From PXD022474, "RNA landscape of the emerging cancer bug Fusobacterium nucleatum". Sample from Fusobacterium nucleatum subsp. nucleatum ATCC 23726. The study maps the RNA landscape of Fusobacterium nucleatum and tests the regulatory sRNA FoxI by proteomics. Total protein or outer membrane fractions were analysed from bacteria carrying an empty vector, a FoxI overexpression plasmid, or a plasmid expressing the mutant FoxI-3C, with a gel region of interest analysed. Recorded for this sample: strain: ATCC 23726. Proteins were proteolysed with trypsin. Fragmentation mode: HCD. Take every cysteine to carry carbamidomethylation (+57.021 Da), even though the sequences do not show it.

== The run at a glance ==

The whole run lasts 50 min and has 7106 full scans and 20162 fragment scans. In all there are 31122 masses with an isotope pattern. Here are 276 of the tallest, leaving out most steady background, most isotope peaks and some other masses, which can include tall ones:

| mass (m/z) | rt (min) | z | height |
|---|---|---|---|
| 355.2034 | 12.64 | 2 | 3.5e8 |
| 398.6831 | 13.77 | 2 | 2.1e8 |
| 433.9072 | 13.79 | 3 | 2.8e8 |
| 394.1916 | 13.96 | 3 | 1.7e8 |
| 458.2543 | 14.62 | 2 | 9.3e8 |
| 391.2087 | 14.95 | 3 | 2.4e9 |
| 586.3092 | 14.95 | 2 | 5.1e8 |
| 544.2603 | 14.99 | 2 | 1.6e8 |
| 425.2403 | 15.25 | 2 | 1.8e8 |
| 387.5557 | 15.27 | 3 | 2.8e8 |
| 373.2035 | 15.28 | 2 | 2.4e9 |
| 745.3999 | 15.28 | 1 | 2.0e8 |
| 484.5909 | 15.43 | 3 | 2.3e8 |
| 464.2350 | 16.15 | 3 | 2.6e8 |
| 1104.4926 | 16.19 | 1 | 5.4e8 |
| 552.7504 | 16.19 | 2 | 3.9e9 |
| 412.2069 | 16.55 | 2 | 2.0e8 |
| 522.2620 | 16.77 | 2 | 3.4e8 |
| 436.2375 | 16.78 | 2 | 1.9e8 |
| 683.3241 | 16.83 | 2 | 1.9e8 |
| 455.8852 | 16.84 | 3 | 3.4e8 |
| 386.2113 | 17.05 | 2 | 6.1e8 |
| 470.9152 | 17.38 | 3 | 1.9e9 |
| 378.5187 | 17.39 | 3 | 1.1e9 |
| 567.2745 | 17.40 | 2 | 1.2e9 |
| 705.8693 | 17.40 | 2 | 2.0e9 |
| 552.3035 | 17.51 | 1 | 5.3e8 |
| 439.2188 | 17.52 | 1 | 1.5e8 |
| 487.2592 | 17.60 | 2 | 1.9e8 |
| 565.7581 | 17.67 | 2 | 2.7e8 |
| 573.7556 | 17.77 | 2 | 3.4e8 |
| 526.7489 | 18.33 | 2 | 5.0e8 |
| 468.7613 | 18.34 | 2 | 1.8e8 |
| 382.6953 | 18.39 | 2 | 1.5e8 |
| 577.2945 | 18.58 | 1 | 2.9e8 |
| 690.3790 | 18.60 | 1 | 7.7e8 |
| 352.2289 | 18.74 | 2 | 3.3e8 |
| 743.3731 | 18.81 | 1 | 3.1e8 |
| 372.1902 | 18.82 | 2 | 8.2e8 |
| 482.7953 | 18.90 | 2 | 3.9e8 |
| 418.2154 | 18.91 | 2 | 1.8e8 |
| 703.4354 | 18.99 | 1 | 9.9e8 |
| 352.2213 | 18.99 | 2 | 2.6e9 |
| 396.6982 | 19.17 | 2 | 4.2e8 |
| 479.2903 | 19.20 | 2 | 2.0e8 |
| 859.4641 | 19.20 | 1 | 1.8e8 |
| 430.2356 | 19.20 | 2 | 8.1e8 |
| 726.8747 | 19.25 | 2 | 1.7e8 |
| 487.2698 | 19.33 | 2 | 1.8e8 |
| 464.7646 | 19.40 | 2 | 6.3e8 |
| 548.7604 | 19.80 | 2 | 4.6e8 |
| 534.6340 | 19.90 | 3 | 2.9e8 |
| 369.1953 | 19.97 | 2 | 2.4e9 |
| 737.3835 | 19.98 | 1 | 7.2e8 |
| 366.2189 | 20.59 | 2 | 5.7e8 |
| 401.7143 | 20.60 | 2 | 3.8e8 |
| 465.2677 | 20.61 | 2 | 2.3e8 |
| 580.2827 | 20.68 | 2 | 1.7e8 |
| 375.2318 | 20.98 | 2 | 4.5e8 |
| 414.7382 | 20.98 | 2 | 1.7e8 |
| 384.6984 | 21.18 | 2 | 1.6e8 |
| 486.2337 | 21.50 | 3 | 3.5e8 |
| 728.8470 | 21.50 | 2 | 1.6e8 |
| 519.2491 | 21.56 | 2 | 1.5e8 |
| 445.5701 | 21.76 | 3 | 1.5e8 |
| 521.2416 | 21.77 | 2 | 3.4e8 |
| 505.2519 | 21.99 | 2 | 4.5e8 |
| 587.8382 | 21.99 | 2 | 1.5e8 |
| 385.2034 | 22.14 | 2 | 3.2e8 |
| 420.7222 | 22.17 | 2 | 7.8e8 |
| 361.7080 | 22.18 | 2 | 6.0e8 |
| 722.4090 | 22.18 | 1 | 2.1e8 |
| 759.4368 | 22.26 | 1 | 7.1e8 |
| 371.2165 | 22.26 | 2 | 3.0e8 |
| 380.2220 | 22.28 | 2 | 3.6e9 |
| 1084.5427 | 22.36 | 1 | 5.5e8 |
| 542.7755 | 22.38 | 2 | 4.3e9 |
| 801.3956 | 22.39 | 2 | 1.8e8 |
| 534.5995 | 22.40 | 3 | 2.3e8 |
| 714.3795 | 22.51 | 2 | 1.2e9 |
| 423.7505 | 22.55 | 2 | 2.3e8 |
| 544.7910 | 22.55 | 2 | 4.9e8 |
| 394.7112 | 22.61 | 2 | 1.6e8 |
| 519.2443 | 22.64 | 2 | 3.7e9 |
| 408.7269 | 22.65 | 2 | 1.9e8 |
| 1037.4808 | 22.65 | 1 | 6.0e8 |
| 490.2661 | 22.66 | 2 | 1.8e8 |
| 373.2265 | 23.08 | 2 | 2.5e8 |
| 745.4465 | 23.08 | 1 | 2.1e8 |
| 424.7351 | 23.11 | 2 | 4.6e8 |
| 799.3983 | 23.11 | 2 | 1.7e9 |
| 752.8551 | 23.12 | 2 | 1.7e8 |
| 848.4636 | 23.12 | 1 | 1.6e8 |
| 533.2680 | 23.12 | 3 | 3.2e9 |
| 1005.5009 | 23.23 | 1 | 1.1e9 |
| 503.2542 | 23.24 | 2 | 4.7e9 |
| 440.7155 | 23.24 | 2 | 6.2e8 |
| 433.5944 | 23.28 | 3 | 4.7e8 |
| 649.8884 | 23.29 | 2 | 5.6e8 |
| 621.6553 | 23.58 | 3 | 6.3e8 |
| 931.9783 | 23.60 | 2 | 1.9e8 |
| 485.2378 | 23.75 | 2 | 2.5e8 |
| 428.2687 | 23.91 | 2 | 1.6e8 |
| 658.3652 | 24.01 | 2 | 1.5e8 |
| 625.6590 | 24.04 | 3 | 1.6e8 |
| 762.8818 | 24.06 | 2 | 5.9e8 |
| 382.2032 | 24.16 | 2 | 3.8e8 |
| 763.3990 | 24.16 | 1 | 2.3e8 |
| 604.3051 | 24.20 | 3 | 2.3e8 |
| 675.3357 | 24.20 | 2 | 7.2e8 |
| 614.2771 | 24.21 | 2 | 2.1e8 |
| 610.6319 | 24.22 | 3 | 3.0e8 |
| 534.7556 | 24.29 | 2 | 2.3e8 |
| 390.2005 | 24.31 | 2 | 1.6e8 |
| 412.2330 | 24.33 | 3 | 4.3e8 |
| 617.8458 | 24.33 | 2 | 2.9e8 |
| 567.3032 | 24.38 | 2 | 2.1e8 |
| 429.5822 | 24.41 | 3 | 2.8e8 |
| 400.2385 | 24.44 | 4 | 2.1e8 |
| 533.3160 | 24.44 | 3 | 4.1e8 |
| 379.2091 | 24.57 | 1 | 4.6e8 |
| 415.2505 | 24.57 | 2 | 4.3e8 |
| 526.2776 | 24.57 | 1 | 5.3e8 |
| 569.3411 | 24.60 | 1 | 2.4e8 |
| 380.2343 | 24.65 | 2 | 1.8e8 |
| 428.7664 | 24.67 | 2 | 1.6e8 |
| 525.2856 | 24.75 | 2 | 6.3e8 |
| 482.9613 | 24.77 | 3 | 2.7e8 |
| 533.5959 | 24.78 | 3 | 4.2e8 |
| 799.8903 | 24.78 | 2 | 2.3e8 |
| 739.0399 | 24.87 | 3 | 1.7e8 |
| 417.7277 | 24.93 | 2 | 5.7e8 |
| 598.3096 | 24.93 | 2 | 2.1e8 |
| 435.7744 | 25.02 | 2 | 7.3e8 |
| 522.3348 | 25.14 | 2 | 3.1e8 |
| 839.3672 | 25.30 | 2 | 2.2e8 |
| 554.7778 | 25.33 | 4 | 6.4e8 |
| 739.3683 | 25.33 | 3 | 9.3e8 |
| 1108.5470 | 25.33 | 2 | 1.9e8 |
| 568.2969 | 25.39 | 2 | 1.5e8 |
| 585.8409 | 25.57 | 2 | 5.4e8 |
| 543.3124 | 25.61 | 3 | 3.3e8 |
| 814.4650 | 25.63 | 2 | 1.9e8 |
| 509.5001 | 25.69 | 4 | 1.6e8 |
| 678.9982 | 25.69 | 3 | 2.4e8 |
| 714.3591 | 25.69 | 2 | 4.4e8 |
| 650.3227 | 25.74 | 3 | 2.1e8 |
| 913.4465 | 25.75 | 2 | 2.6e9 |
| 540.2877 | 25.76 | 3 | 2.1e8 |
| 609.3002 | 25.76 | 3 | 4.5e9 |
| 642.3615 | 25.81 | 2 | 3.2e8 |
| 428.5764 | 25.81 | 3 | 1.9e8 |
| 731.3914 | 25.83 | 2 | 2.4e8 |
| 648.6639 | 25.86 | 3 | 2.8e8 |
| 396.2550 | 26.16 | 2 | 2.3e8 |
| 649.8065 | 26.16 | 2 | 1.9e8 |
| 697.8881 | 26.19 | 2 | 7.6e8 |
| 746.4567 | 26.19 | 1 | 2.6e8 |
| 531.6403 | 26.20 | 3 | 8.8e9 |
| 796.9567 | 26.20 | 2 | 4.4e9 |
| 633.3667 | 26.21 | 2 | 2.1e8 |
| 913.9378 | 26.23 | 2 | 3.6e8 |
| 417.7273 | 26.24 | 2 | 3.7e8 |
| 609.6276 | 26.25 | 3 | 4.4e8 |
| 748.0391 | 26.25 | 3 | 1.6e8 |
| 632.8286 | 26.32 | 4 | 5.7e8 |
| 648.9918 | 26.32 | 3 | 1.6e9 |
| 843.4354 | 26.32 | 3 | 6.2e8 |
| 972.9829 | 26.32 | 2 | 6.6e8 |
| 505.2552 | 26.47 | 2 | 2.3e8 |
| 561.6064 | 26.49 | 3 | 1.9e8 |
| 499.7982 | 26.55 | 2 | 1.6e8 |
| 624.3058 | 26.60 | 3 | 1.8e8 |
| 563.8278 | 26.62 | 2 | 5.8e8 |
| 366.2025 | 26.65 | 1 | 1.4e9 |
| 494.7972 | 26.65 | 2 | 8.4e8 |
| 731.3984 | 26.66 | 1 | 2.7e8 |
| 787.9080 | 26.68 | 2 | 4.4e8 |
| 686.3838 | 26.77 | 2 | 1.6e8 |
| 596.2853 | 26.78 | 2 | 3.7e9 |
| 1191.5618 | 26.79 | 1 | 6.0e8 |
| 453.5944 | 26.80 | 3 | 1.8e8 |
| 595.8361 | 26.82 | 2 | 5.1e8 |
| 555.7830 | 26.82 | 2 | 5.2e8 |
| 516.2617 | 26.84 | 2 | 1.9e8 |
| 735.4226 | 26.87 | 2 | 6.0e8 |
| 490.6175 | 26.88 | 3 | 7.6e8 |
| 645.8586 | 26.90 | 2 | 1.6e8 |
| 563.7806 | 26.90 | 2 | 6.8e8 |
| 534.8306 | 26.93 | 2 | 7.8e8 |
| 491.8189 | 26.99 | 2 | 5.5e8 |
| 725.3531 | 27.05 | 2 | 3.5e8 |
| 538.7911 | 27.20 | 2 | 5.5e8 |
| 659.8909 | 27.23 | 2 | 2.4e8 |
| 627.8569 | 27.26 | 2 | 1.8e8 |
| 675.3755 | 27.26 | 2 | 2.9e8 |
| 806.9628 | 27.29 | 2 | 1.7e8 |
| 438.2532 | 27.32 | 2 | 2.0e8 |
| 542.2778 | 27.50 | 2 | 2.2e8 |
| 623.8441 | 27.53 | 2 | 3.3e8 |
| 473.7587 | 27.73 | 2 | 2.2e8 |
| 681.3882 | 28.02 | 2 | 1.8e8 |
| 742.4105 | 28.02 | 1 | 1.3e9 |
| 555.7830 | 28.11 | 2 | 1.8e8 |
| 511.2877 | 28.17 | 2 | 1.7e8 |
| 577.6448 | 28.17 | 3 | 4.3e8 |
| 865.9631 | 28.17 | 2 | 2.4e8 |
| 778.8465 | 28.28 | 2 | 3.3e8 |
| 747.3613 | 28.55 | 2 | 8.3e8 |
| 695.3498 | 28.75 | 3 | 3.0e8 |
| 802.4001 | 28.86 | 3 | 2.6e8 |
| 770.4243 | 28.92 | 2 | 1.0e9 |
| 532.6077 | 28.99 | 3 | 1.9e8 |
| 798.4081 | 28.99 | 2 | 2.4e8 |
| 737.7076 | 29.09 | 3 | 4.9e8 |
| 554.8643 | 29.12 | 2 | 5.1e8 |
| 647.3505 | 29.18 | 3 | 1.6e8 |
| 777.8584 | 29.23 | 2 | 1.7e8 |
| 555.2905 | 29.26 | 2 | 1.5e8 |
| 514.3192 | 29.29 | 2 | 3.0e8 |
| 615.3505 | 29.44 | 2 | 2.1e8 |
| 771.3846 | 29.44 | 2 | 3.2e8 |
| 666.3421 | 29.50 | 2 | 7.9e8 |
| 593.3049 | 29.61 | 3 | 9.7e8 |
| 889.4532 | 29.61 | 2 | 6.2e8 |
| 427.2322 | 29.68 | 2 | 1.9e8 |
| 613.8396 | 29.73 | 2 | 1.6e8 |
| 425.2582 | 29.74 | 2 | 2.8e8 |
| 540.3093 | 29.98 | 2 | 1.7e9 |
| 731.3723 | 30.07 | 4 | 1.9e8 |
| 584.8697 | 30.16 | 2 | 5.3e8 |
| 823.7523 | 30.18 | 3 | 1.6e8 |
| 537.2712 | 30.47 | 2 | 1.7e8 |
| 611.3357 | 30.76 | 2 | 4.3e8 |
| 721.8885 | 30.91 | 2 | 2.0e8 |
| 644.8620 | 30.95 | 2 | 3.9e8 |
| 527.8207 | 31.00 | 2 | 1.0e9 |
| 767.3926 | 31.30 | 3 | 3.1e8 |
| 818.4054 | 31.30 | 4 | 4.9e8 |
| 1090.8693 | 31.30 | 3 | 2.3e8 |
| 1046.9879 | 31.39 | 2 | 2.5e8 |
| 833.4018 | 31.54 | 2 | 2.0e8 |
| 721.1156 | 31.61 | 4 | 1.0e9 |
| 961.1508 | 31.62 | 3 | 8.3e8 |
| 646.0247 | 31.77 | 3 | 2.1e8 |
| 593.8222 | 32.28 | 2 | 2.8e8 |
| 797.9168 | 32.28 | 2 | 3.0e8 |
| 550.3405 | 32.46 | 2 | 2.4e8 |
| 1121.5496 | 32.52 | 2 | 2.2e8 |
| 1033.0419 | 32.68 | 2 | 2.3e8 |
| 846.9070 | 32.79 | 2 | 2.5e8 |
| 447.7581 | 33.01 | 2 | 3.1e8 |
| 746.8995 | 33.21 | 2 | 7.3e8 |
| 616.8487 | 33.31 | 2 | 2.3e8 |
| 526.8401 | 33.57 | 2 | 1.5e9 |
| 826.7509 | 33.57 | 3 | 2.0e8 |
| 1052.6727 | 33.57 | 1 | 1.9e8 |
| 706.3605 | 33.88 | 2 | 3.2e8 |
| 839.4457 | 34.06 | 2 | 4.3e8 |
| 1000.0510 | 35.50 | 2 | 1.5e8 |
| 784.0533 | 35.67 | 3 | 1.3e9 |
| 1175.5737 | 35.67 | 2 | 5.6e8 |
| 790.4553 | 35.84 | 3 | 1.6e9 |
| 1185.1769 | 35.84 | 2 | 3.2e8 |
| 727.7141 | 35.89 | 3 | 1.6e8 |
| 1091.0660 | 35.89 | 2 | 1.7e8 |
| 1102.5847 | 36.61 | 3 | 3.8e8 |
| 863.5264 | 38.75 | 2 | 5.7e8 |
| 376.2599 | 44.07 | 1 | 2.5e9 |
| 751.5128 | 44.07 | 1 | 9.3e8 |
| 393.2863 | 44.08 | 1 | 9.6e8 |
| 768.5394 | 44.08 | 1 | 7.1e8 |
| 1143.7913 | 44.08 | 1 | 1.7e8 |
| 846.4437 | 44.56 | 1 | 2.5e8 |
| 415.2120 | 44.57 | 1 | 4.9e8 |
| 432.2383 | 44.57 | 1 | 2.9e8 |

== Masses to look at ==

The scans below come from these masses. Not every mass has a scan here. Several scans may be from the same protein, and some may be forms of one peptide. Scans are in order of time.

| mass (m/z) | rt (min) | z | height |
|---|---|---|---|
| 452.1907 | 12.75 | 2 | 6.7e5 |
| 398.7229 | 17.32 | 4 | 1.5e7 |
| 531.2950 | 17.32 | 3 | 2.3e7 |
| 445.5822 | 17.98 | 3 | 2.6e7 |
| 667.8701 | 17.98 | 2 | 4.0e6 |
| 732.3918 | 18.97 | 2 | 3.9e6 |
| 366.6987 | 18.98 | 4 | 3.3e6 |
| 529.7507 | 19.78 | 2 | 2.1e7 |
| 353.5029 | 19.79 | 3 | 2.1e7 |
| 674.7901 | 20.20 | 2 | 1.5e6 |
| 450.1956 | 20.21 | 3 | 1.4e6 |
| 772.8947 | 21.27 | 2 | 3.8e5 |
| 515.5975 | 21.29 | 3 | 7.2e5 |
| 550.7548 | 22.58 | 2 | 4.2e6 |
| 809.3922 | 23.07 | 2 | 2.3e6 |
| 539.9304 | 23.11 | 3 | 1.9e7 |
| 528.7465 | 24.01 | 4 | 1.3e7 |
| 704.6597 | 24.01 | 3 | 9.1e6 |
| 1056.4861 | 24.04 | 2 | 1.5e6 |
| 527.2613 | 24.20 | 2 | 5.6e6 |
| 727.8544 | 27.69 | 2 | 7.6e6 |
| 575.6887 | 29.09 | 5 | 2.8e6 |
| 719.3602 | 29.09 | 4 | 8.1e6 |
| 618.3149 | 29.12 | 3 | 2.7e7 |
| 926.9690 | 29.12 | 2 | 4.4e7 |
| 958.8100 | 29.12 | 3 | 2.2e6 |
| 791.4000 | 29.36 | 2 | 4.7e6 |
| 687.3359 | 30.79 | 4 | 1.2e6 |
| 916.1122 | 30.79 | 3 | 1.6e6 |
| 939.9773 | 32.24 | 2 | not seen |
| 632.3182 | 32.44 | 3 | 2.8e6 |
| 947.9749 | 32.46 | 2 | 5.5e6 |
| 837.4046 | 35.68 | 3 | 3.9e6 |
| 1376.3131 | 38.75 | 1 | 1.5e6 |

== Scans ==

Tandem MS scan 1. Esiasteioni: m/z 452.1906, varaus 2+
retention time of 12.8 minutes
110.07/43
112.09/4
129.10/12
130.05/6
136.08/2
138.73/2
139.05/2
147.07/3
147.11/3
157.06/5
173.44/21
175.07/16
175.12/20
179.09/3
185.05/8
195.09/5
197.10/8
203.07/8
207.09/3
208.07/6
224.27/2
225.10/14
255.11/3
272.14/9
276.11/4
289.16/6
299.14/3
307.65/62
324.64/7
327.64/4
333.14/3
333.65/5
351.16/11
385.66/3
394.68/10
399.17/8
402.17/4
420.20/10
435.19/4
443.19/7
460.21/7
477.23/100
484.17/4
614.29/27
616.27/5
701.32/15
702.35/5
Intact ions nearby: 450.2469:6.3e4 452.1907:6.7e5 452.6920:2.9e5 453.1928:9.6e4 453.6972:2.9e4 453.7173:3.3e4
Putative peptide: DSSHGMNR (very strong)
Protein: Multifunctional fusion protein (msrB, D5RDT2)
Peaks accounted for:
477.23 y4
307.65 y5++
110.07 imm(H)
614.29 y5
175.12 y1
175.07 a2
701.32 y6
225.10 internal SH
351.16 y6++
394.68 y7++
420.20 y3
272.14 y2-NH3
203.07 b2
185.05 b2-H2O
197.10 internal SH-CO
443.19 p-H2O++
289.16 y2
195.09 internal HG
484.17 b5
112.09 imm(R-NH3)
299.14 y5-NH3++
207.09 internal SH-H2O

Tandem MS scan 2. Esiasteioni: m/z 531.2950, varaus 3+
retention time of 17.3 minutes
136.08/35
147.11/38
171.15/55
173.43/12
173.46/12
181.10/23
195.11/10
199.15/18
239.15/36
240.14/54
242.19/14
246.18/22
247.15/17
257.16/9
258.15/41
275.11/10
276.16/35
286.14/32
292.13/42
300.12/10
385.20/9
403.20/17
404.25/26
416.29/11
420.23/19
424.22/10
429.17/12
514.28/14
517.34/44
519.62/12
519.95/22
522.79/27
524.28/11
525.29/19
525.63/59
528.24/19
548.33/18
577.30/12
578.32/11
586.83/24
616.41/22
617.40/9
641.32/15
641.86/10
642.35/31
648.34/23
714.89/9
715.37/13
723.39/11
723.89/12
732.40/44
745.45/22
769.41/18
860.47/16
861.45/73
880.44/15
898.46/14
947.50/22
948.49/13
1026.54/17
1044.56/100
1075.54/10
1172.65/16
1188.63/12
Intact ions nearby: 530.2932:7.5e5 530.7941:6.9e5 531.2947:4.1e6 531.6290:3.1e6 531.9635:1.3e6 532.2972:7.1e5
Putative peptide: KYQKPSDEVLKEK (very strong)
Protein: Multifunctional fusion protein (msrB, D5RDT2)
Peaks accounted for:
1044.56 y9
525.63 p-NH3+++
517.34 y4
732.40 b6
292.13 internal YQ
258.15 y2-H2O
147.11 y1
136.08 imm(Y)
276.16 y2
642.35 y11-NH3++
522.79 y9++
404.25 y3
586.83 y10++
616.41 y5
947.50 y8
745.45 y6
525.29 p-H2O+++
528.24 internal PSDEV
420.23 b3
548.33 b4
403.20 b3-NH3
1026.54 y9-H2O
860.47 y7
1172.65 y10
641.32 internal PSDEVL
242.19 internal LK
715.37 b6-NH3
723.89 y12-NH3++
1188.63 b10
723.39 b12++
578.32 y10-NH3++
1075.54 b9
641.86 y11-H2O++
300.12 internal PSD
424.22 b7++
257.16 internal QK
714.89 b12-NH3++

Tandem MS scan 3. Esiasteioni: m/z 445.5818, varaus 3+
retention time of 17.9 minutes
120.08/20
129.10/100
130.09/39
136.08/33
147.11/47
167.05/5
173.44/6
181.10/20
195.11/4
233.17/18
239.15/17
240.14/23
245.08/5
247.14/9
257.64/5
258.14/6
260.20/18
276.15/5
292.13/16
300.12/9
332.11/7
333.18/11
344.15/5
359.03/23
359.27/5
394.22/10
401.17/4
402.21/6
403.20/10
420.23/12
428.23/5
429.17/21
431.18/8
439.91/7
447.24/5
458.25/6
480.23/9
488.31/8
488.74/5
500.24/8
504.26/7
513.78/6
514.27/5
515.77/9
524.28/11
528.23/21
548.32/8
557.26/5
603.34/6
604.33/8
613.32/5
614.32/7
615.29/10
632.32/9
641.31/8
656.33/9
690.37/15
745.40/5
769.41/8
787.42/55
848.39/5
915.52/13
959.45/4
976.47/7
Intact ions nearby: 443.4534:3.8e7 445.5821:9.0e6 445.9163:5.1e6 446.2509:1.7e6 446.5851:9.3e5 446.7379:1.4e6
Against scan 2, this peptide measures about 257.14 Da lighter. The peaks in common include that scan's b3, b4 and y1. Shifted by that mass: scan 2's y4 to 260.20 (y2 here), y5 to 359.27 (y3 here), y6 to 488.31 (y4 here), y7 to 603.34 (y5 here), y8 to 690.37 (y6 here).
Putative peptide: KYQKPSDEVLK (very strong)
Protein: Multifunctional fusion protein (msrB, D5RDT2)
Peaks accounted for:
129.10 y1-H2O
787.42 y7
147.11 y1
130.09 y1-NH3
136.08 imm(Y)
528.23 internal PSDEV
429.17 internal PSDE
260.20 y2
690.37 y6
915.52 y8
420.23 b3
403.20 b3-NH3
394.22 y7++
300.12 internal PSD
480.23 b8-NH3++
488.31 y4
769.41 y7-H2O
641.31 internal PSDEVL
431.18 internal SDEV
548.32 b4
439.91 p-NH3+++
332.11 internal SDE
976.47 b8
603.34 y5
402.21 b3-H2O
513.78 y9-NH3++
488.74 b8++
359.27 y3
344.15 internal DEV
245.08 internal DE
959.45 b8-NH3

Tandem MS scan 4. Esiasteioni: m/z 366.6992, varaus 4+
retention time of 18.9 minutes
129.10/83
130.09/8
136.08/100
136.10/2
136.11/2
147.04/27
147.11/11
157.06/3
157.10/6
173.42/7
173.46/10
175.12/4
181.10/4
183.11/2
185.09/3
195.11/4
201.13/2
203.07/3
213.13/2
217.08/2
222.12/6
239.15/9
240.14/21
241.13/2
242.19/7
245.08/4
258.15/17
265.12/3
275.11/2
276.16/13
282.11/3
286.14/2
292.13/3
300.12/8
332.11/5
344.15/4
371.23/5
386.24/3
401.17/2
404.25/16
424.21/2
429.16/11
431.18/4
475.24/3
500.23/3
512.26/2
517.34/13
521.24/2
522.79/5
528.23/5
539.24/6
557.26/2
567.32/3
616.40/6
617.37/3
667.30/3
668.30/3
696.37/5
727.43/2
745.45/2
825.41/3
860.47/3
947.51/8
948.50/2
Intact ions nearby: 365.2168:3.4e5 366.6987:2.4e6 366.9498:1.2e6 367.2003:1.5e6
Relative to scan 2, this peptide measures about 128.10 Da lighter. Recurring here: that scan's y2, y3, y4, y5, y6, y7, y8 and y9++. Moved by the same mass: scan 2's b3 to 292.13 (b2 here).
Putative peptide: YQKPSDEVLKEK (very strong)
Protein: Multifunctional fusion protein (msrB, D5RDT2)
Peaks accounted for:
136.08 imm(Y)
129.10 y1-H2O
258.15 y2-H2O
404.25 y3
276.16 y2
517.34 y4
429.16 internal PSDE
147.11 y1
300.12 internal PSD
947.51 y8
130.09 y1-NH3
242.19 internal LK
157.10 internal PS-CO
616.40 y5
371.23 internal LKE
332.11 internal SDE
522.79 y9++
528.23 internal PSDEV
431.18 internal SDEV
245.08 internal DE
185.09 internal PS
292.13 b2
860.47 y7
386.24 y3-H2O
282.11 internal PSD-H2O
203.07 internal SD
217.08 internal DE-CO
745.45 y6
727.43 y6-H2O
275.11 b2-NH3

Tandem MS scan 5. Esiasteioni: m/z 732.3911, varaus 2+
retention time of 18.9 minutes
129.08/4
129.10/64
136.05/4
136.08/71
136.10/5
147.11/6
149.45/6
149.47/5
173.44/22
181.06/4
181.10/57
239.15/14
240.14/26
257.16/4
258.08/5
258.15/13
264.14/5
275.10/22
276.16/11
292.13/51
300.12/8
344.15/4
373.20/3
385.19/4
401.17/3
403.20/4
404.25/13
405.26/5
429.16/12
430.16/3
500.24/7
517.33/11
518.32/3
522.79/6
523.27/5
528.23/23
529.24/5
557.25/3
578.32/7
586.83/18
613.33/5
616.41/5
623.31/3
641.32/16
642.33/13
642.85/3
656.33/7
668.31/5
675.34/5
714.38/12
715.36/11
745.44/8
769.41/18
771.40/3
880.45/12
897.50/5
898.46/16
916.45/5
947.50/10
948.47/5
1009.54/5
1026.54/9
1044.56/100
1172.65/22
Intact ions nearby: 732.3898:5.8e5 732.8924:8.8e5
The same neutral mass as scan 4, in a different charge state and at about the same time. Shared peaks include scan 4's y1, y2, y3, y4, y5, y6, y8 and y9++.
Putative peptide: YQKPSDEVLKEK (very strong)
Protein: Multifunctional fusion protein (msrB, D5RDT2)
Peaks accounted for:
1044.56 y9
136.08 imm(Y)
129.10 y1-H2O
292.13 b2
528.23 internal PSDEV
1172.65 y10
275.10 b2-NH3
586.83 y10++
641.32 internal PSDEVL
404.25 y3
258.15 y2-H2O
429.16 internal PSDE
517.33 y4
276.16 y2
947.50 y8
1026.54 y9-H2O
745.44 y6
300.12 internal PSD
578.32 y10-NH3++
147.11 y1
522.79 y9++
616.41 y5
264.14 a2
403.20 b3-NH3
344.15 internal DEV

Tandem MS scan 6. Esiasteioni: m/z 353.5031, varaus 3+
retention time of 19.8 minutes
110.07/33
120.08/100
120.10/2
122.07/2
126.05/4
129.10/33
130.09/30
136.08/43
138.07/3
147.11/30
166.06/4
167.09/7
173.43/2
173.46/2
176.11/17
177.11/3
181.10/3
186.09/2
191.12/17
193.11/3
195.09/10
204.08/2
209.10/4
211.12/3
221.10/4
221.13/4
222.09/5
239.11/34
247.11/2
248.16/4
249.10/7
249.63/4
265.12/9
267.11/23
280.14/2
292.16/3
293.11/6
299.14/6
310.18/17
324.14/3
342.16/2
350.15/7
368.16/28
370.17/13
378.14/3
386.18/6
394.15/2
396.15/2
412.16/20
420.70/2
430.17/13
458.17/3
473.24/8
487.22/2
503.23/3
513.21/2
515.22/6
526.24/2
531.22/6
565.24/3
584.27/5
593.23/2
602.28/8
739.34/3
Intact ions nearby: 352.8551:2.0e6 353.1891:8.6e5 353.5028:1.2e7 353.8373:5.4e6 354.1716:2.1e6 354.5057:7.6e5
Putative peptide: AFTHEYYK (very strong)
Protein: Multifunctional fusion protein (msrB, D5RDT2)
Peaks accounted for:
120.08 imm(F)
136.08 imm(Y)
239.11 internal TH
129.10 y1-H2O
110.07 imm(H)
130.09 y1-NH3
147.11 y1
368.16 internal THE
267.11 internal HE
412.16 internal HEY-H2O
191.12 a2
310.18 y2
370.17 y5++
430.17 internal HEY
265.12 internal EY-CO
602.28 y4
473.24 y3
249.10 internal HE-H2O
531.22 internal THEY
386.18 internal FTH
293.11 internal EY
515.22 internal FTHE
584.27 y4-H2O
221.10 internal TH-H2O
211.12 internal TH-CO
739.34 y5
292.16 a3
593.23 internal HEYY
420.70 y6++

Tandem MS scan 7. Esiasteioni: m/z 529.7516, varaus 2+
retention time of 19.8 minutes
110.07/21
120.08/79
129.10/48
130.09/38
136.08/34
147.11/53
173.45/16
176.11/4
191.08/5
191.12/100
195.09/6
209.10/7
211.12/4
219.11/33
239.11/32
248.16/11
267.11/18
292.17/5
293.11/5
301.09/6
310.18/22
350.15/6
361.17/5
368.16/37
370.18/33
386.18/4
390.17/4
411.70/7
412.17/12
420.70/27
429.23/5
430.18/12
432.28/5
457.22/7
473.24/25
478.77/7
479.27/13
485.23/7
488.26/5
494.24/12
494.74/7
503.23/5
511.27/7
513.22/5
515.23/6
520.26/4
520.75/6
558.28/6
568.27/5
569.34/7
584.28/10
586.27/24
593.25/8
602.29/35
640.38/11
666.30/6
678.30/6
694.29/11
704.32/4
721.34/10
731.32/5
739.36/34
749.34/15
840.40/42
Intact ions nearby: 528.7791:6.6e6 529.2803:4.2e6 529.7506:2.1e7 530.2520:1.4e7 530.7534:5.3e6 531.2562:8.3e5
Same neutral mass as scan 6, in a different charge state and at about the same time. The peaks in common include that scan's y1, y2, y3, y4, y5++ and y6++.
Putative peptide: AFTHEYYK (very strong)
Protein: Multifunctional fusion protein (msrB, D5RDT2)
Peaks accounted for:
191.12 a2
120.08 imm(F)
147.11 y1
129.10 y1-H2O
840.40 y6
130.09 y1-NH3
368.16 internal THE
602.29 y4
136.08 imm(Y)
219.11 b2
370.18 y5++
239.11 internal TH
420.70 y6++
473.24 y3
586.27 b5
310.18 y2
110.07 imm(H)
267.11 internal HE
749.34 b6
430.18 internal HEY
494.24 y7++
584.28 y4-H2O
721.34 y5-H2O
457.22 b4
411.70 y6-H2O++
485.23 y7-H2O++
515.23 internal FTHE
520.75 p-H2O++
350.15 internal THE-H2O
558.28 a5
731.32 b6-H2O
361.17 y5-H2O++
292.17 a3
429.23 a4
293.11 internal EY
211.12 internal TH-CO
386.18 internal FTH

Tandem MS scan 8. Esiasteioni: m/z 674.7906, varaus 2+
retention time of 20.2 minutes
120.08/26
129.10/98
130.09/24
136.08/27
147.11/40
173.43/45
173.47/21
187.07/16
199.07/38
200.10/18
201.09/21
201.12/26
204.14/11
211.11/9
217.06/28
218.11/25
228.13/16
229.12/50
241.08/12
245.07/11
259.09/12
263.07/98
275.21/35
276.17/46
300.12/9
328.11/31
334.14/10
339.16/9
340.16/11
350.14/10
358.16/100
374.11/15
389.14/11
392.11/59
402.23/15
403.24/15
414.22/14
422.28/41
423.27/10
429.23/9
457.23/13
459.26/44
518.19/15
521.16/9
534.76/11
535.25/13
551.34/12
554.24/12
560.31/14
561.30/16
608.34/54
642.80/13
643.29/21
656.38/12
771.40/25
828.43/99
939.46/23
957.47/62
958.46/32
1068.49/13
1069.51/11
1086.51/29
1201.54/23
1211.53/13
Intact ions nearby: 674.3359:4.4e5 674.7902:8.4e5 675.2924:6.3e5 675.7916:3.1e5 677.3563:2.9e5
Putative peptide: M(ox)DEEGYGEFKK (very strong)
Protein: Multifunctional fusion protein (msrB, D5RDT2)
Peaks accounted for:
828.43 y7
129.10 y1-H2O
263.07 b2
957.47 y8
392.11 b3
608.34 y5
276.17 internal FK
422.28 y3
147.11 y1
199.07 b2-CH4SO
275.21 y2
328.11 b3-CH4SO
1086.51 y9
136.08 imm(Y)
120.08 imm(F)
771.40 y6
130.09 y1-NH3
1201.54 y10
939.46 y8-H2O
535.25 y9-NH3++
1068.49 y9-H2O
241.08 internal EE-H2O
259.09 internal EE
534.76 y9-H2O++
350.14 internal EGY
521.16 b4

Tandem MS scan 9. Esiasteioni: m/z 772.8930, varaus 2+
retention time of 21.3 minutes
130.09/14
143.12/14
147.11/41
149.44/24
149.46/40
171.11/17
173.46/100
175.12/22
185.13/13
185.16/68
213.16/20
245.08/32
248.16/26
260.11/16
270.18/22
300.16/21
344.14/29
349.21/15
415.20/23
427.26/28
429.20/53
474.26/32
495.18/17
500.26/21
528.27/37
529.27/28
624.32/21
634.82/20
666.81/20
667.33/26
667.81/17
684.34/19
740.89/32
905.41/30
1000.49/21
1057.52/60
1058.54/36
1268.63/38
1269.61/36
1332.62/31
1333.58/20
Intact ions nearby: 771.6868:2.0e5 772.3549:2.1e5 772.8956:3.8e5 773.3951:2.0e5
Putative peptide: IVGM(ox)APYRYETTK (very strong)
Protein: Efflux ABC transporter, permease protein (HMPREF0397_0848, D5RCB3)
Peaks accounted for:
185.16 a2
1057.52 y8
147.11 y1
1268.63 y11-CH4SO
740.89 p-CH4SO++
1332.62 y11
529.27 y8++
248.16 y2
270.18 b3
634.82 y11-CH4SO++
666.81 y11++
213.16 b2
349.21 y3
130.09 y1-NH3

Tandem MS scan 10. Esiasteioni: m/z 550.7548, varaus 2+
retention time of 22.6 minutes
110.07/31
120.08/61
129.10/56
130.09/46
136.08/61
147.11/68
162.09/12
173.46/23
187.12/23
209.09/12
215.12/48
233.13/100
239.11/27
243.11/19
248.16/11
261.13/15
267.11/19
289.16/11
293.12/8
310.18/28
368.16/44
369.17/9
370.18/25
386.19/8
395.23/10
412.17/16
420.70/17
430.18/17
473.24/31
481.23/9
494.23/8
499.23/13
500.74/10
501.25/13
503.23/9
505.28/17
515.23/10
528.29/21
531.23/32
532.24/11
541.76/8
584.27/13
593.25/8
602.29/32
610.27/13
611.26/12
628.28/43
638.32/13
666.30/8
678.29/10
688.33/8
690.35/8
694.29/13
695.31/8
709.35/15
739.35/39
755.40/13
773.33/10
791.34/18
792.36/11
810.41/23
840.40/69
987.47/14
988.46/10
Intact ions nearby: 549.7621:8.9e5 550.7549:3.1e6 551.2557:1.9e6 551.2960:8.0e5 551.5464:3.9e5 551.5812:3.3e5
Compared with scan 7, the neutral mass is about 42.01 Da heavier. Recurring here: that scan's y1, y2, y3, y4, y5++, y6, y6++ and y7++. Moved by the same mass: scan 7's b2 to 261.13, b4 to 499.23, b5 to 628.28, b6 to 791.34.
Putative peptide: (ac)-AFTHEYYK (strong)
Protein: Multifunctional fusion protein (msrB, D5RDT2)
Peaks accounted for:
233.13 a2
840.40 y6
147.11 y1
136.08 imm(Y)
120.08 imm(F)
129.10 y1-H2O
130.09 y1-NH3
368.16 internal THE
628.28 b5
739.35 y5
602.29 y4
531.23 internal THEY
110.07 imm(H)
473.24 y3
310.18 y2
239.11 internal TH
370.18 y5++
243.11 b2-H2O
267.11 internal HE
791.34 b6
430.18 internal HEY
420.70 y6++
412.17 internal HEY-H2O
261.13 b2
987.47 y7
499.23 b4
610.27 b5-H2O
584.27 y4-H2O
773.33 b6-H2O
481.23 b4-H2O
293.12 internal EY
494.23 y7++
386.19 internal FTH

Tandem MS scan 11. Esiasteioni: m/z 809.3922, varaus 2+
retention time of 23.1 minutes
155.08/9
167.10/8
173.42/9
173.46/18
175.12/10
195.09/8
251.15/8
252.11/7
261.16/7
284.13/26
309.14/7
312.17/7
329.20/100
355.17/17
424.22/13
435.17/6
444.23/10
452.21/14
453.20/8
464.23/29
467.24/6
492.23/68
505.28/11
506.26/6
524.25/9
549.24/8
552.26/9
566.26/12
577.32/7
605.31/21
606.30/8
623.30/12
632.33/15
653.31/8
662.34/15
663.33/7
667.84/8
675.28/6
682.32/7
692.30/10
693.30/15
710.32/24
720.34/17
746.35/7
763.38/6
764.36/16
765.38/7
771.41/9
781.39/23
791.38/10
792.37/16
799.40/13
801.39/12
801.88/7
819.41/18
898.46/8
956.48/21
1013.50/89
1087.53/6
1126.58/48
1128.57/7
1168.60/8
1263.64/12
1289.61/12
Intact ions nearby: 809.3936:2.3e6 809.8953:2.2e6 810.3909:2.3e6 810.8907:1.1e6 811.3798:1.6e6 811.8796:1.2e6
Putative peptide: (+26)-AGEAHLGHVFEDGPR (strong)
Protein: Multifunctional fusion protein (msrB, D5RDT2)
Peaks accounted for:
329.20 y3
1013.50 y9
492.23 b5
1126.58 y10
464.23 a5
284.13 b3
781.39 b8-H2O
605.31 b6
956.48 y8
819.41 y7
720.34 y6
355.17 b4
662.34 b7
632.33 y11++
799.40 b8
1289.61 b12
1263.64 y11
801.39 y7-H2O
175.12 y1
444.23 y4
155.08 b2
771.41 a8
251.15 internal HL
667.84 y12++
195.09 internal GH
898.46 b9
167.10 internal GH-CO
577.32 a6
312.17 y3-NH3

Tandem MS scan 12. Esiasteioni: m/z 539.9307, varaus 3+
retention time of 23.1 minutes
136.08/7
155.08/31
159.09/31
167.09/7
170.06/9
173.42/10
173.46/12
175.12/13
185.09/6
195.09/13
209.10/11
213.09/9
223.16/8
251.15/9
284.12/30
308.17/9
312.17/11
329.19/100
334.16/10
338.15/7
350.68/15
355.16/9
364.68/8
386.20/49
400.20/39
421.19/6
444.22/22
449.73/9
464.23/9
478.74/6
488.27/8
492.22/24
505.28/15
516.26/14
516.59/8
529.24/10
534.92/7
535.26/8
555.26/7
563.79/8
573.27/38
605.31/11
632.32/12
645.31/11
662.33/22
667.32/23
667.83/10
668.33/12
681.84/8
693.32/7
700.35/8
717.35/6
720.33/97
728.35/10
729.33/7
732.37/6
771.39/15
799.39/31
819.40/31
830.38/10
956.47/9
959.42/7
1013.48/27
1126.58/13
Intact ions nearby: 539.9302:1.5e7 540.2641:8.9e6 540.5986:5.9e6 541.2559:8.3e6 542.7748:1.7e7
Same neutral mass as scan 11, at another charge and at about the same time. Shared peaks include scan 11's y4, y6, y7, y8, y9, y10, y11++ and y12++.
Putative peptide: (+26)-AGEAHLGHVFEDGPR (strong)
Protein: Multifunctional fusion protein (msrB, D5RDT2)
Peaks accounted for:
329.19 y3
720.33 y6
400.20 b8++
573.27 y5
155.08 b2
799.39 b8
819.40 y7
284.12 b3
1013.48 y9
492.22 b5
444.22 y4
662.33 b7
771.39 a8
195.09 internal GH
1126.58 y10
175.12 y1
668.33 y12++ isotope
632.32 y11++
605.31 b6
312.17 y3-NH3
645.31 b12++
667.83 y12++
464.23 a5
355.16 b4
956.47 y8
251.15 internal HL
449.73 b9++
308.17 internal HLG
223.16 internal HL-CO
563.79 y10++
555.26 y10-NH3++
338.15 internal EAH
167.09 internal GH-CO
478.74 y8++
732.37 y13++

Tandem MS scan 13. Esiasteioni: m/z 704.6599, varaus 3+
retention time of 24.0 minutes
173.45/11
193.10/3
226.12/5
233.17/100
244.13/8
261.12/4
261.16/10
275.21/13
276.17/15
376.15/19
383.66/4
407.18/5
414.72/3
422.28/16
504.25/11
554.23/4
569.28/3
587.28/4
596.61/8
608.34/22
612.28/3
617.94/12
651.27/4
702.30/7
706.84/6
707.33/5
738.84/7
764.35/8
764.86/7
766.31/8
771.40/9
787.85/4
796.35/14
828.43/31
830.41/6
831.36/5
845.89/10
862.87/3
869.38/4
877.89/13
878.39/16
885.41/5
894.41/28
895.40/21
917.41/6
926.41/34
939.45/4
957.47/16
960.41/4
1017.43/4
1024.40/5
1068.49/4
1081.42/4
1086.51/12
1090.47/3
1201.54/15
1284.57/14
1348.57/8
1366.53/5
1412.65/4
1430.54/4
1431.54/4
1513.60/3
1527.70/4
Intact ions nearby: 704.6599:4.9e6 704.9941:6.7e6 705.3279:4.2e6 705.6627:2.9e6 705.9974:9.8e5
Against scan 8, this peptide measures about 763.39 Da heavier. The peaks in common include scan 8's y2, y3, y5, y6, y7, y8, y9 and y10.
Putative peptide: FIPYDKM(ox)DEEGYGEFKK (very strong)
Protein: Multifunctional fusion protein (msrB, D5RDT2)
Peaks accounted for:
233.17 a2
926.41 y15++
828.43 y7
894.41 b7-NH3
608.34 y5
376.15 internal PYD
422.28 y3
957.47 y8
878.39 y14++ isotope
276.17 internal FK
1201.54 y10
1284.57 y11-CH4SO
796.35 y13++
275.21 y2
877.89 y14++
617.94 y15+++
1086.51 y9
504.25 internal PYDK
845.89 y14-CH4SO++
261.16 b2
771.40 y6
1348.57 y11
766.31 internal PYDKM(ox)D
244.13 internal DK
738.84 y12++
706.84 y12-CH4SO++
917.41 y15-H2O++
1527.70 y13-CH4SO
869.38 y14-NH3++
939.45 y8-H2O
787.85 y13-NH3++
554.23 internal YDKM(ox)
414.72 y7++

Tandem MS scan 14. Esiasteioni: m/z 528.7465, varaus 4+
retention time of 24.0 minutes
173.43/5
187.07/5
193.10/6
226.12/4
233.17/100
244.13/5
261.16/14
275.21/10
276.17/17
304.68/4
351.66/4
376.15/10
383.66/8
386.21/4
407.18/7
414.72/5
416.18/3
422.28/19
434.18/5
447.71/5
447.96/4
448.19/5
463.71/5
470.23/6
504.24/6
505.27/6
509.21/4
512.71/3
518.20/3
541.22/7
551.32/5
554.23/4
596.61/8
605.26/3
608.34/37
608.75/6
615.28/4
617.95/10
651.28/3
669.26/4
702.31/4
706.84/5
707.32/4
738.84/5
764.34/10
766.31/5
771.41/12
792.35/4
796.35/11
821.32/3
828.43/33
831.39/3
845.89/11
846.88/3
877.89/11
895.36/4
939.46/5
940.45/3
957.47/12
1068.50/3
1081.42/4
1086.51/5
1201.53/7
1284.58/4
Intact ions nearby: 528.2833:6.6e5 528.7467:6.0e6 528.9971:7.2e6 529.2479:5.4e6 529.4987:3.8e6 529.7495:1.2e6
Same neutral mass as scan 13, at another charge and at about the same time. The peaks in common include scan 13's y7++, y8, y9, y10, y12++, y13++, y14++ and y15+++.
Putative peptide: FIPYDKM(ox)DEEGYGEFKK (very strong)
Protein: Multifunctional fusion protein (msrB, D5RDT2)
Peaks accounted for:
233.17 a2
608.34 y5
828.43 y7
422.28 y3
276.17 internal FK
261.16 b2
957.47 y8
771.41 y6
796.35 y13++
845.89 y14-CH4SO++
877.89 y14++
275.21 y2
617.95 y15+++
376.15 internal PYD
1201.53 y10
470.23 y8-H2O++
1086.51 y9
463.71 y15++++
738.84 y12++
244.13 internal DK
447.71 b7-NH3++
766.31 internal PYDKM(ox)D
939.46 y8-H2O
551.32 y4
187.07 internal EG
414.72 y7++
554.23 internal YDKM(ox)
1284.58 y11-CH4SO
386.21 y6++
304.68 y5++
651.28 internal PYDKM(ox)
1068.50 y9-H2O
940.45 y8-NH3

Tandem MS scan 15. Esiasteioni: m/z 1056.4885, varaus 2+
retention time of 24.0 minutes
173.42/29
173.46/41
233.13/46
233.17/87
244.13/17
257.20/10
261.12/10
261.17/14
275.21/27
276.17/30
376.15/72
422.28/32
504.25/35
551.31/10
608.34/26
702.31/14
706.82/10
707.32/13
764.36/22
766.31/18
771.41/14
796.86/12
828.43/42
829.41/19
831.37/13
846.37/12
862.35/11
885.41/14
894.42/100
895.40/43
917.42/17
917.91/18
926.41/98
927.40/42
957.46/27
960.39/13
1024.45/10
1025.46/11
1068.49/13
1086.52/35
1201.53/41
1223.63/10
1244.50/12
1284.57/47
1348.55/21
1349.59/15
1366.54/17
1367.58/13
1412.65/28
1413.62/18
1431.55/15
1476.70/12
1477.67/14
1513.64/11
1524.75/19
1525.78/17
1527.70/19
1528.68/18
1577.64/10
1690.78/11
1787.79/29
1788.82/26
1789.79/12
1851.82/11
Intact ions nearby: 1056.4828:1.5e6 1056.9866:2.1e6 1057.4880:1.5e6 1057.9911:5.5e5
The same neutral mass as scan 13, at another charge and at about the same time. The peaks in common include scan 13's y5, y6, y7, y8, y9, y10, y11 and y15++.
Putative peptide: FIPYDKM(ox)DEEGYGEFKK (very strong)
Protein: Multifunctional fusion protein (msrB, D5RDT2)
Peaks accounted for:
894.42 b7-NH3
926.41 y15++
233.17 a2
376.15 internal PYD
1284.57 b10
828.43 y7
1201.53 y10
1086.52 y9
504.25 internal PYDK
422.28 y3
276.17 internal FK
957.46 y8
275.21 y2
608.34 y5
1348.55 y11
1527.70 y13-CH4SO
766.31 internal PYDKM(ox)D
917.91 y15-NH3++
244.13 internal DK
917.42 y15-H2O++
771.41 y6
1068.49 y9-H2O
1476.70 y12
1851.82 y15
257.20 y2-H2O
551.31 y4

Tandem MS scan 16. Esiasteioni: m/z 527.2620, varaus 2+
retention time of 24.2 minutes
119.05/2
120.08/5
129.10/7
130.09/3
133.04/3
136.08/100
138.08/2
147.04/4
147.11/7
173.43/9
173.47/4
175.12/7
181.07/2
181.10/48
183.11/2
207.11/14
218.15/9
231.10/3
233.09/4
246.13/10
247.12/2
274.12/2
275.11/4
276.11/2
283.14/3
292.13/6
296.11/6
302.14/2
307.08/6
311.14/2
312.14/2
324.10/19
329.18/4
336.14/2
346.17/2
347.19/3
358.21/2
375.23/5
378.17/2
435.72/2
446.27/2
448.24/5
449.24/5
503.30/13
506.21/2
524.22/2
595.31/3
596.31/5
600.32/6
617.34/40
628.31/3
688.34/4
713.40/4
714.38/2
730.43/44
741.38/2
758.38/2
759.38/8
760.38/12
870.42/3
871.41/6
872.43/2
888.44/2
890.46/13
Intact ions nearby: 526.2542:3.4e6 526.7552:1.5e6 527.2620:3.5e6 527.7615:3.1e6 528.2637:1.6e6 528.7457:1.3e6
Putative peptide: YCINGASLR (very strong)
Protein: Multifunctional fusion protein (msrB, D5RDT2)
Peaks accounted for:
136.08 imm(Y)
730.43 y7
617.34 y6
324.10 b2
890.46 y8
503.30 y5
246.13 internal CI-CO
175.12 y1
600.32 y6-NH3
296.11 a2
375.23 y3
329.18 internal GASL
713.40 y7-NH3
133.04 imm(C(cam))
274.12 internal CI
358.21 y3-NH3

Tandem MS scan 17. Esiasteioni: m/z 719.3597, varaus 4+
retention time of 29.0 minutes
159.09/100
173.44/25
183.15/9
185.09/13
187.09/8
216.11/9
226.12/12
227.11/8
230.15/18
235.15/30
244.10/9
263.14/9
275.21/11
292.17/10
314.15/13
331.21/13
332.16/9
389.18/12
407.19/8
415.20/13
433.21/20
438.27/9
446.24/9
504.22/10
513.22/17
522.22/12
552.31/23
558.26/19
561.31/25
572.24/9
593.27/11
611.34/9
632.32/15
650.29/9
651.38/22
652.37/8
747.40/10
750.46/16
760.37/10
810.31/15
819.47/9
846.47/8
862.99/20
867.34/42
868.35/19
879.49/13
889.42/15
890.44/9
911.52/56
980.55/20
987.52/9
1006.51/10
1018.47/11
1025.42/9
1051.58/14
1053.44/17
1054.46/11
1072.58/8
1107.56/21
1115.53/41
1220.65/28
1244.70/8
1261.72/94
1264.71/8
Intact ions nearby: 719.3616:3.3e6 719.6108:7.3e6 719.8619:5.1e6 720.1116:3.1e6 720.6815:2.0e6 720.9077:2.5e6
Putative peptide: DKYDAGCGWPSFTKPIATEVVNYKK (very strong)
Protein: Multifunctional fusion protein (msrB, D5RDT2)
Peaks accounted for:
159.09 imm(W)
1261.72 y11
911.52 y16++
867.34 b8
561.31 internal PSFTK
552.31 y4
651.38 y5
980.55 y8
862.99 y15++
230.15 internal TK
750.46 y6
810.31 b7
1051.58 y9
879.49 y7
314.15 internal PSF-H2O
185.09 internal PS
389.18 b3-H2O
522.22 b4
226.12 b2-H2O
275.21 y2
593.27 b5
292.17 internal KY
504.22 b4-H2O
650.29 b6
332.16 internal PSF
611.34 internal PIATEV
819.47 y14++
438.27 y3
1244.70 y11-NH3
407.19 b3
227.11 b2-NH3

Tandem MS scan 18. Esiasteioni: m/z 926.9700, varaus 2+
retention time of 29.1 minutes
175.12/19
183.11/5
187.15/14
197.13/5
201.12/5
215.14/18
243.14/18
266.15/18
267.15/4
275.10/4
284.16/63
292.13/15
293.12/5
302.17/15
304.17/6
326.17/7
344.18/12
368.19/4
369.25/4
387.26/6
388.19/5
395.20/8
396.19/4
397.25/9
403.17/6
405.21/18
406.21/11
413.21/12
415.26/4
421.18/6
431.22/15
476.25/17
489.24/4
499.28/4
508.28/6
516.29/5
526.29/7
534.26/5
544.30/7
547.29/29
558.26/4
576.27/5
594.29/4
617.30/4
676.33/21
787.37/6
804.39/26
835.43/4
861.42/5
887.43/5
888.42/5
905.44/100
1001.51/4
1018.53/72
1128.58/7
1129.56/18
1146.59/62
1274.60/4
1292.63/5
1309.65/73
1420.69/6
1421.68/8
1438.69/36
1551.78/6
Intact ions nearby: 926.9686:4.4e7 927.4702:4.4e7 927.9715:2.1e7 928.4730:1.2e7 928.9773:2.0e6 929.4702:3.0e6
Putative peptide: LSTLEYQITQEAATER (very strong)
Protein: Multifunctional fusion protein (msrB, D5RDT2)
Peaks accounted for:
905.44 y8
1309.65 y11
1018.53 y9
284.16 b3-H2O
1146.59 y10
1438.69 y12
547.29 y5
804.39 y7
676.33 y6
175.12 y1
243.14 internal LE
1129.56 y10-NH3
215.14 internal TL
405.21 y3
476.25 y4
302.17 b3
431.22 internal STLE
292.13 internal YQ
187.15 internal TL-CO
344.18 internal TLE
397.25 b4-H2O
1421.68 y12-NH3
326.17 internal TLE-H2O
544.30 b5
1128.58 y10-H2O
526.29 b5-H2O
421.18 internal EYQ
1551.78 y13
304.17 y2
387.26 a4
1420.69 y12-H2O
787.37 y7-NH3
201.12 b2
197.13 internal TL-H2O
183.11 b2-H2O
887.43 y8-H2O
534.26 internal LEYQ
388.19 y3-NH3
1292.63 y11-NH3
835.43 b7
415.26 b4

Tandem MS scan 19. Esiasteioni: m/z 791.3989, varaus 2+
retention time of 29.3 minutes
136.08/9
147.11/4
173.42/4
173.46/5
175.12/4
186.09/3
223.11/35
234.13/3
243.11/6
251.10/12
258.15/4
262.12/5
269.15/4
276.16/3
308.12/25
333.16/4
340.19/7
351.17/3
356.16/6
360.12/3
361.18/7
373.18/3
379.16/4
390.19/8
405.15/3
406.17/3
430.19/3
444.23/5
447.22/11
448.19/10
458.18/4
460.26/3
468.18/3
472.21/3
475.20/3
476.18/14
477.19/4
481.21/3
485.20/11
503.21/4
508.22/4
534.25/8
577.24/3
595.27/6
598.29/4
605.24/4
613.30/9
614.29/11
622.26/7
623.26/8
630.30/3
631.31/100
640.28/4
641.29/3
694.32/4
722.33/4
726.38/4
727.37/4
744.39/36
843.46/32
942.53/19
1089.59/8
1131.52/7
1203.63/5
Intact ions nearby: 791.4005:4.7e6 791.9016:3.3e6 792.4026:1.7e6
Putative peptide: SYGANFVVLPSGNEK (very strong)
Protein: Efflux ABC transporter, permease protein (HMPREF0397_0848, D5RCB3)
Peaks accounted for:
631.31 y6
744.39 y7
223.11 a2
843.46 y8
308.12 b3
942.53 y9
476.18 b5-NH3
251.10 b2
614.29 y6-NH3
447.22 y4
485.20 internal PSGNE
136.08 imm(Y)
613.30 y6-H2O
1089.59 y10
534.25 y5
622.26 b6-H2O
243.11 internal GAN
356.16 internal PSGN
262.12 internal NF
1203.63 y11
147.11 y1
727.37 y7-NH3
640.28 b6
726.38 y7-H2O
379.16 b4
333.16 internal ANF
258.15 y2-H2O
234.13 internal NF-CO
460.26 internal NFVV
276.16 y2
430.19 y4-NH3
186.09 internal AN
475.20 b5-H2O
373.18 y3-NH3
351.17 a4

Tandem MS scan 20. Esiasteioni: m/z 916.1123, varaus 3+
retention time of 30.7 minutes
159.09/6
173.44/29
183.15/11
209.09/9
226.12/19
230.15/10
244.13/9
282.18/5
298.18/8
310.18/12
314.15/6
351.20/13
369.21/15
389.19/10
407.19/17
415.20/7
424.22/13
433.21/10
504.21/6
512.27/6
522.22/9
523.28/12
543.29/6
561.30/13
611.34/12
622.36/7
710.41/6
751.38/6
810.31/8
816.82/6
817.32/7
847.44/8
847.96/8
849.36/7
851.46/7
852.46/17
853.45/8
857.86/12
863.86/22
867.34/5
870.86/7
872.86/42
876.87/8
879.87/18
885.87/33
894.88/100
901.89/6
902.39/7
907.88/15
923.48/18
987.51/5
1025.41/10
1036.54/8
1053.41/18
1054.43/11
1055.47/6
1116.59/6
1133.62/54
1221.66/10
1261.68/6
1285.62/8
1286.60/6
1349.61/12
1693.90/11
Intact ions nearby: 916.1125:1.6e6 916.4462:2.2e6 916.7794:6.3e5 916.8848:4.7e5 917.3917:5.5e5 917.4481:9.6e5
Against scan 17, the neutral mass is about 128.09 Da lighter. Recurring here: that scan's b3, b4, b7 and b8. Moved by the same mass: scan 17's y3 to 310.18 (y2 here), y4 to 424.22 (y3 here), y5 to 523.28 (y4 here), y6 to 622.36 (y5 here), y8 to 852.46 (y7 here).
Putative peptide: DKYDAGCGWPSFTKPIATEVVNYK (very strong)
Protein: Multifunctional fusion protein (msrB, D5RDT2)
Peaks accounted for:
1133.62 y10
226.12 b2-H2O
923.48 y8
1053.41 b9
407.19 b3
852.46 y7
561.30 internal PSFTK
424.22 y3
310.18 y2
611.34 internal PIATEV
523.28 y4
1693.90 y15
1025.41 a9
433.21 internal PSFT
389.19 b3-H2O
522.22 b4
244.13 b2
810.31 b7
622.36 y5
512.27 internal PIATE
159.09 imm(W)
1116.59 y10-NH3
504.21 b4-H2O
867.34 b8
282.18 internal PIA

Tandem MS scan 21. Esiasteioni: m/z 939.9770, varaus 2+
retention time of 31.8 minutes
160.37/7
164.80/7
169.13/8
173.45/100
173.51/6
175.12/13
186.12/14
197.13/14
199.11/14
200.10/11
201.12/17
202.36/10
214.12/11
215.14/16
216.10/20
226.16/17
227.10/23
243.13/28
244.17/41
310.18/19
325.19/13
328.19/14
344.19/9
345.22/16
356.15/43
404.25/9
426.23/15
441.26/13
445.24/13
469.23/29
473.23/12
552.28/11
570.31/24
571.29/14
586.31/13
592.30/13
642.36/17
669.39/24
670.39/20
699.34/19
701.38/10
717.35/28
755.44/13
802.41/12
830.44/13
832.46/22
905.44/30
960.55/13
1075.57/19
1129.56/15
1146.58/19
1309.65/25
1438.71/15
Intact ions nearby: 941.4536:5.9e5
Putative peptide: (+26)-LSTLEYQITQEAATER (very weak)
Protein: Multifunctional fusion protein (msrB, D5RDT2), if the peptide is right
Peaks accounted for:
905.44 y8
1309.65 y11
570.31 b5
1146.58 y10
1075.57 b9
310.18 b3-H2O
1438.71 y12
1129.56 y10-NH3
328.19 b3
175.12 y1

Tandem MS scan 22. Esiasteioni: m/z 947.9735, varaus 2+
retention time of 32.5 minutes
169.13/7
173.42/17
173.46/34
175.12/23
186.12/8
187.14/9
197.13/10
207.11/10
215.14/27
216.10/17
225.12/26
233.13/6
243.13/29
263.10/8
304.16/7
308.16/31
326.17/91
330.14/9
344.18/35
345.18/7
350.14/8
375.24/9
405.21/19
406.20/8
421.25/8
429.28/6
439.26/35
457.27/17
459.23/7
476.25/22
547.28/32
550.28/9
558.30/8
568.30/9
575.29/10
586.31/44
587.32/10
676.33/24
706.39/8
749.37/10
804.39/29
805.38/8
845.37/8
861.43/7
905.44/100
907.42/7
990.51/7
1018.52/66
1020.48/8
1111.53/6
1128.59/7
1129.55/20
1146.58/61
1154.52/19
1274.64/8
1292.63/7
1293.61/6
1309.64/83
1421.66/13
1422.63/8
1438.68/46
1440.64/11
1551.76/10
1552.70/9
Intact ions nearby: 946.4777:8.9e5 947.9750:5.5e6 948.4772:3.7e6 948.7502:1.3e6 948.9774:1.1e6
Compared with scan 18, this peptide measures about 42.01 Da heavier. Recurring here: scan 18's y6, y7, y8, y9, y10, y11, y12 and y13. Shifted by that mass: that scan's b2 to 243.13, b3 to 344.18, b4 to 457.27, b5 to 586.31.
Putative peptide: (ac)-LSTLEYQITQEAATER (strong)
Protein: Multifunctional fusion protein (msrB, D5RDT2)
Peaks accounted for:
905.44 y8
326.17 b3-H2O
1309.64 y11
1018.52 y9
1146.58 y10
1438.68 y12
586.31 b5
439.26 b4-H2O
344.18 b3
547.28 y5
804.39 y7
243.13 b2
215.14 a2
225.12 b2-H2O
676.33 y6
175.12 y1
476.25 y4
1129.55 y10-NH3
405.21 y3
457.27 b4
1421.66 y12-NH3
1551.76 y13
749.37 b6
568.30 b5-H2O
406.20 internal LEY
861.43 y15-H2O++
1292.63 y11-NH3
304.16 y2
990.51 b8
459.23 y4-NH3

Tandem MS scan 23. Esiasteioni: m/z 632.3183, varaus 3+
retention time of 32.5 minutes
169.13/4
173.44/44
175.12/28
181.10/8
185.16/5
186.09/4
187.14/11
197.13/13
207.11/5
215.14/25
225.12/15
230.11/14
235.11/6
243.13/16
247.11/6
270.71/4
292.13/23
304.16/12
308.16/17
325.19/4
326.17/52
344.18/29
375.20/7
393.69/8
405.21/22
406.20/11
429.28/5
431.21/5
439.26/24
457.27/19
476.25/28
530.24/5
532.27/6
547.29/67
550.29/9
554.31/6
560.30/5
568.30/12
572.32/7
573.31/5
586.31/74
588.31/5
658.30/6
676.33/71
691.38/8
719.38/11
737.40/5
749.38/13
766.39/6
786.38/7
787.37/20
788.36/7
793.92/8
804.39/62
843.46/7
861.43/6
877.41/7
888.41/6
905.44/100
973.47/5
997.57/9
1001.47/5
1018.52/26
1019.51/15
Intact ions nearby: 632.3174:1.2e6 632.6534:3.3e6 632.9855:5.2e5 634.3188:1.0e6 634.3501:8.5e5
The same neutral mass as scan 22, at another charge and at about the same time. The peaks in common include scan 22's y2, y3, y4, y5, y6, y7, y8 and y9.
Putative peptide: (ac)-LSTLEYQITQEAATER (strong)
Protein: Multifunctional fusion protein (msrB, D5RDT2)
Peaks accounted for:
905.44 y8
586.31 b5
676.33 y6
547.29 y5
804.39 y7
326.17 b3-H2O
344.18 b3
175.12 y1
476.25 y4
1018.52 y9
215.14 a2
439.26 b4-H2O
292.13 internal YQ
405.21 y3
787.37 y7-NH3
457.27 b4
243.13 b2
225.12 b2-H2O
230.11 y4-NH3++
749.38 b6
568.30 b5-H2O
304.16 y2
406.20 internal LEY
393.69 y7-H2O++
786.38 y7-H2O
861.43 y15-H2O++
888.41 y8-NH3
431.21 internal STLE

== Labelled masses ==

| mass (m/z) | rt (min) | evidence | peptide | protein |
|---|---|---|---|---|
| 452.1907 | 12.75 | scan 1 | DSSHGMNR | msrB |
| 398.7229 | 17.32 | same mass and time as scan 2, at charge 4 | KYQKPSDEVLKEK | msrB |
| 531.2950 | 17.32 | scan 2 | KYQKPSDEVLKEK | msrB |
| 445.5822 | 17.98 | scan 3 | KYQKPSDEVLK | msrB |
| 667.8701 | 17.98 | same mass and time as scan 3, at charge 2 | KYQKPSDEVLK | msrB |
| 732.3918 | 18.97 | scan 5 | YQKPSDEVLKEK | msrB |
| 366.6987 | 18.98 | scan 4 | YQKPSDEVLKEK | msrB |
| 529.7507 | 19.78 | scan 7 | AFTHEYYK | msrB |
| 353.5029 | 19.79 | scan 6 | AFTHEYYK | msrB |
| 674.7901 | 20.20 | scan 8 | M(ox)DEEGYGEFKK | msrB |
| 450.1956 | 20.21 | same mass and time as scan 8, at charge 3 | M(ox)DEEGYGEFKK | msrB |
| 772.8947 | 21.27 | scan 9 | IVGM(ox)APYRYETTK | Efflux ABC transporter, permease protein (D5RCB3) |
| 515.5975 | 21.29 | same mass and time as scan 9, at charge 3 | IVGM(ox)APYRYETTK | Efflux ABC transporter, permease protein (D5RCB3) |
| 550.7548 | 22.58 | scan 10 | (ac)-AFTHEYYK | msrB |
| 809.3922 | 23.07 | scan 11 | (+26)-AGEAHLGHVFEDGPR | msrB |
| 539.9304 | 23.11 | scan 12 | (+26)-AGEAHLGHVFEDGPR | msrB |
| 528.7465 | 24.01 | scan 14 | FIPYDKM(ox)DEEGYGEFKK | msrB |
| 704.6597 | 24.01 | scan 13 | FIPYDKM(ox)DEEGYGEFKK | msrB |
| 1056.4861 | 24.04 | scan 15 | FIPYDKM(ox)DEEGYGEFKK | msrB |
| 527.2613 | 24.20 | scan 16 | YCINGASLR | msrB |
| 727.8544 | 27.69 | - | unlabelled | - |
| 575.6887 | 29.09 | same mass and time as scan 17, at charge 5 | DKYDAGCGWPSFTKPIATEVVNYKK | msrB |
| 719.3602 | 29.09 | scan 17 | DKYDAGCGWPSFTKPIATEVVNYKK | msrB |
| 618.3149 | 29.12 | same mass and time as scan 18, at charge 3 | LSTLEYQITQEAATER | msrB |
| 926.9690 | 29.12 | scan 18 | LSTLEYQITQEAATER | msrB |
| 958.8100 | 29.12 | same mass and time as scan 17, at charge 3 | DKYDAGCGWPSFTKPIATEVVNYKK | msrB |
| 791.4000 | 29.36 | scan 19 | SYGANFVVLPSGNEK | Efflux ABC transporter, permease protein (D5RCB3) |
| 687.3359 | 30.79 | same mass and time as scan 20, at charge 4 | DKYDAGCGWPSFTKPIATEVVNYK | msrB |
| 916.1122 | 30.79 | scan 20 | DKYDAGCGWPSFTKPIATEVVNYK | msrB |
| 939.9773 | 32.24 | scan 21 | (+26)-LSTLEYQITQEAATER (only a guess) | msrB, if the peptide is right |
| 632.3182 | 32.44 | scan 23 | (ac)-LSTLEYQITQEAATER | msrB |
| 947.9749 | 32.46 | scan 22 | (ac)-LSTLEYQITQEAATER | msrB |
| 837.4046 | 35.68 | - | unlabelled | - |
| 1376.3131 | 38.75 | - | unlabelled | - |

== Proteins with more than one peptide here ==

- Scans 1, 2, 3, 4, 5, 6, 7, 8, 10, 11, 12, 13, 14, 15, 16, 17, 18, 20, 22 and 23: 12 peptides of Multifunctional fusion protein (msrB, D5RDT2). These scans cover residues 349-385, 406-438, 445-459 and 466-491 of its 494 residues. Scan 21 may belong here too.
- Scans 9 and 19: 2 peptides of Efflux ABC transporter, permease protein (HMPREF0397_0848, D5RCB3). These scans cover residues 56-70 and 88-100 of its 400 residues.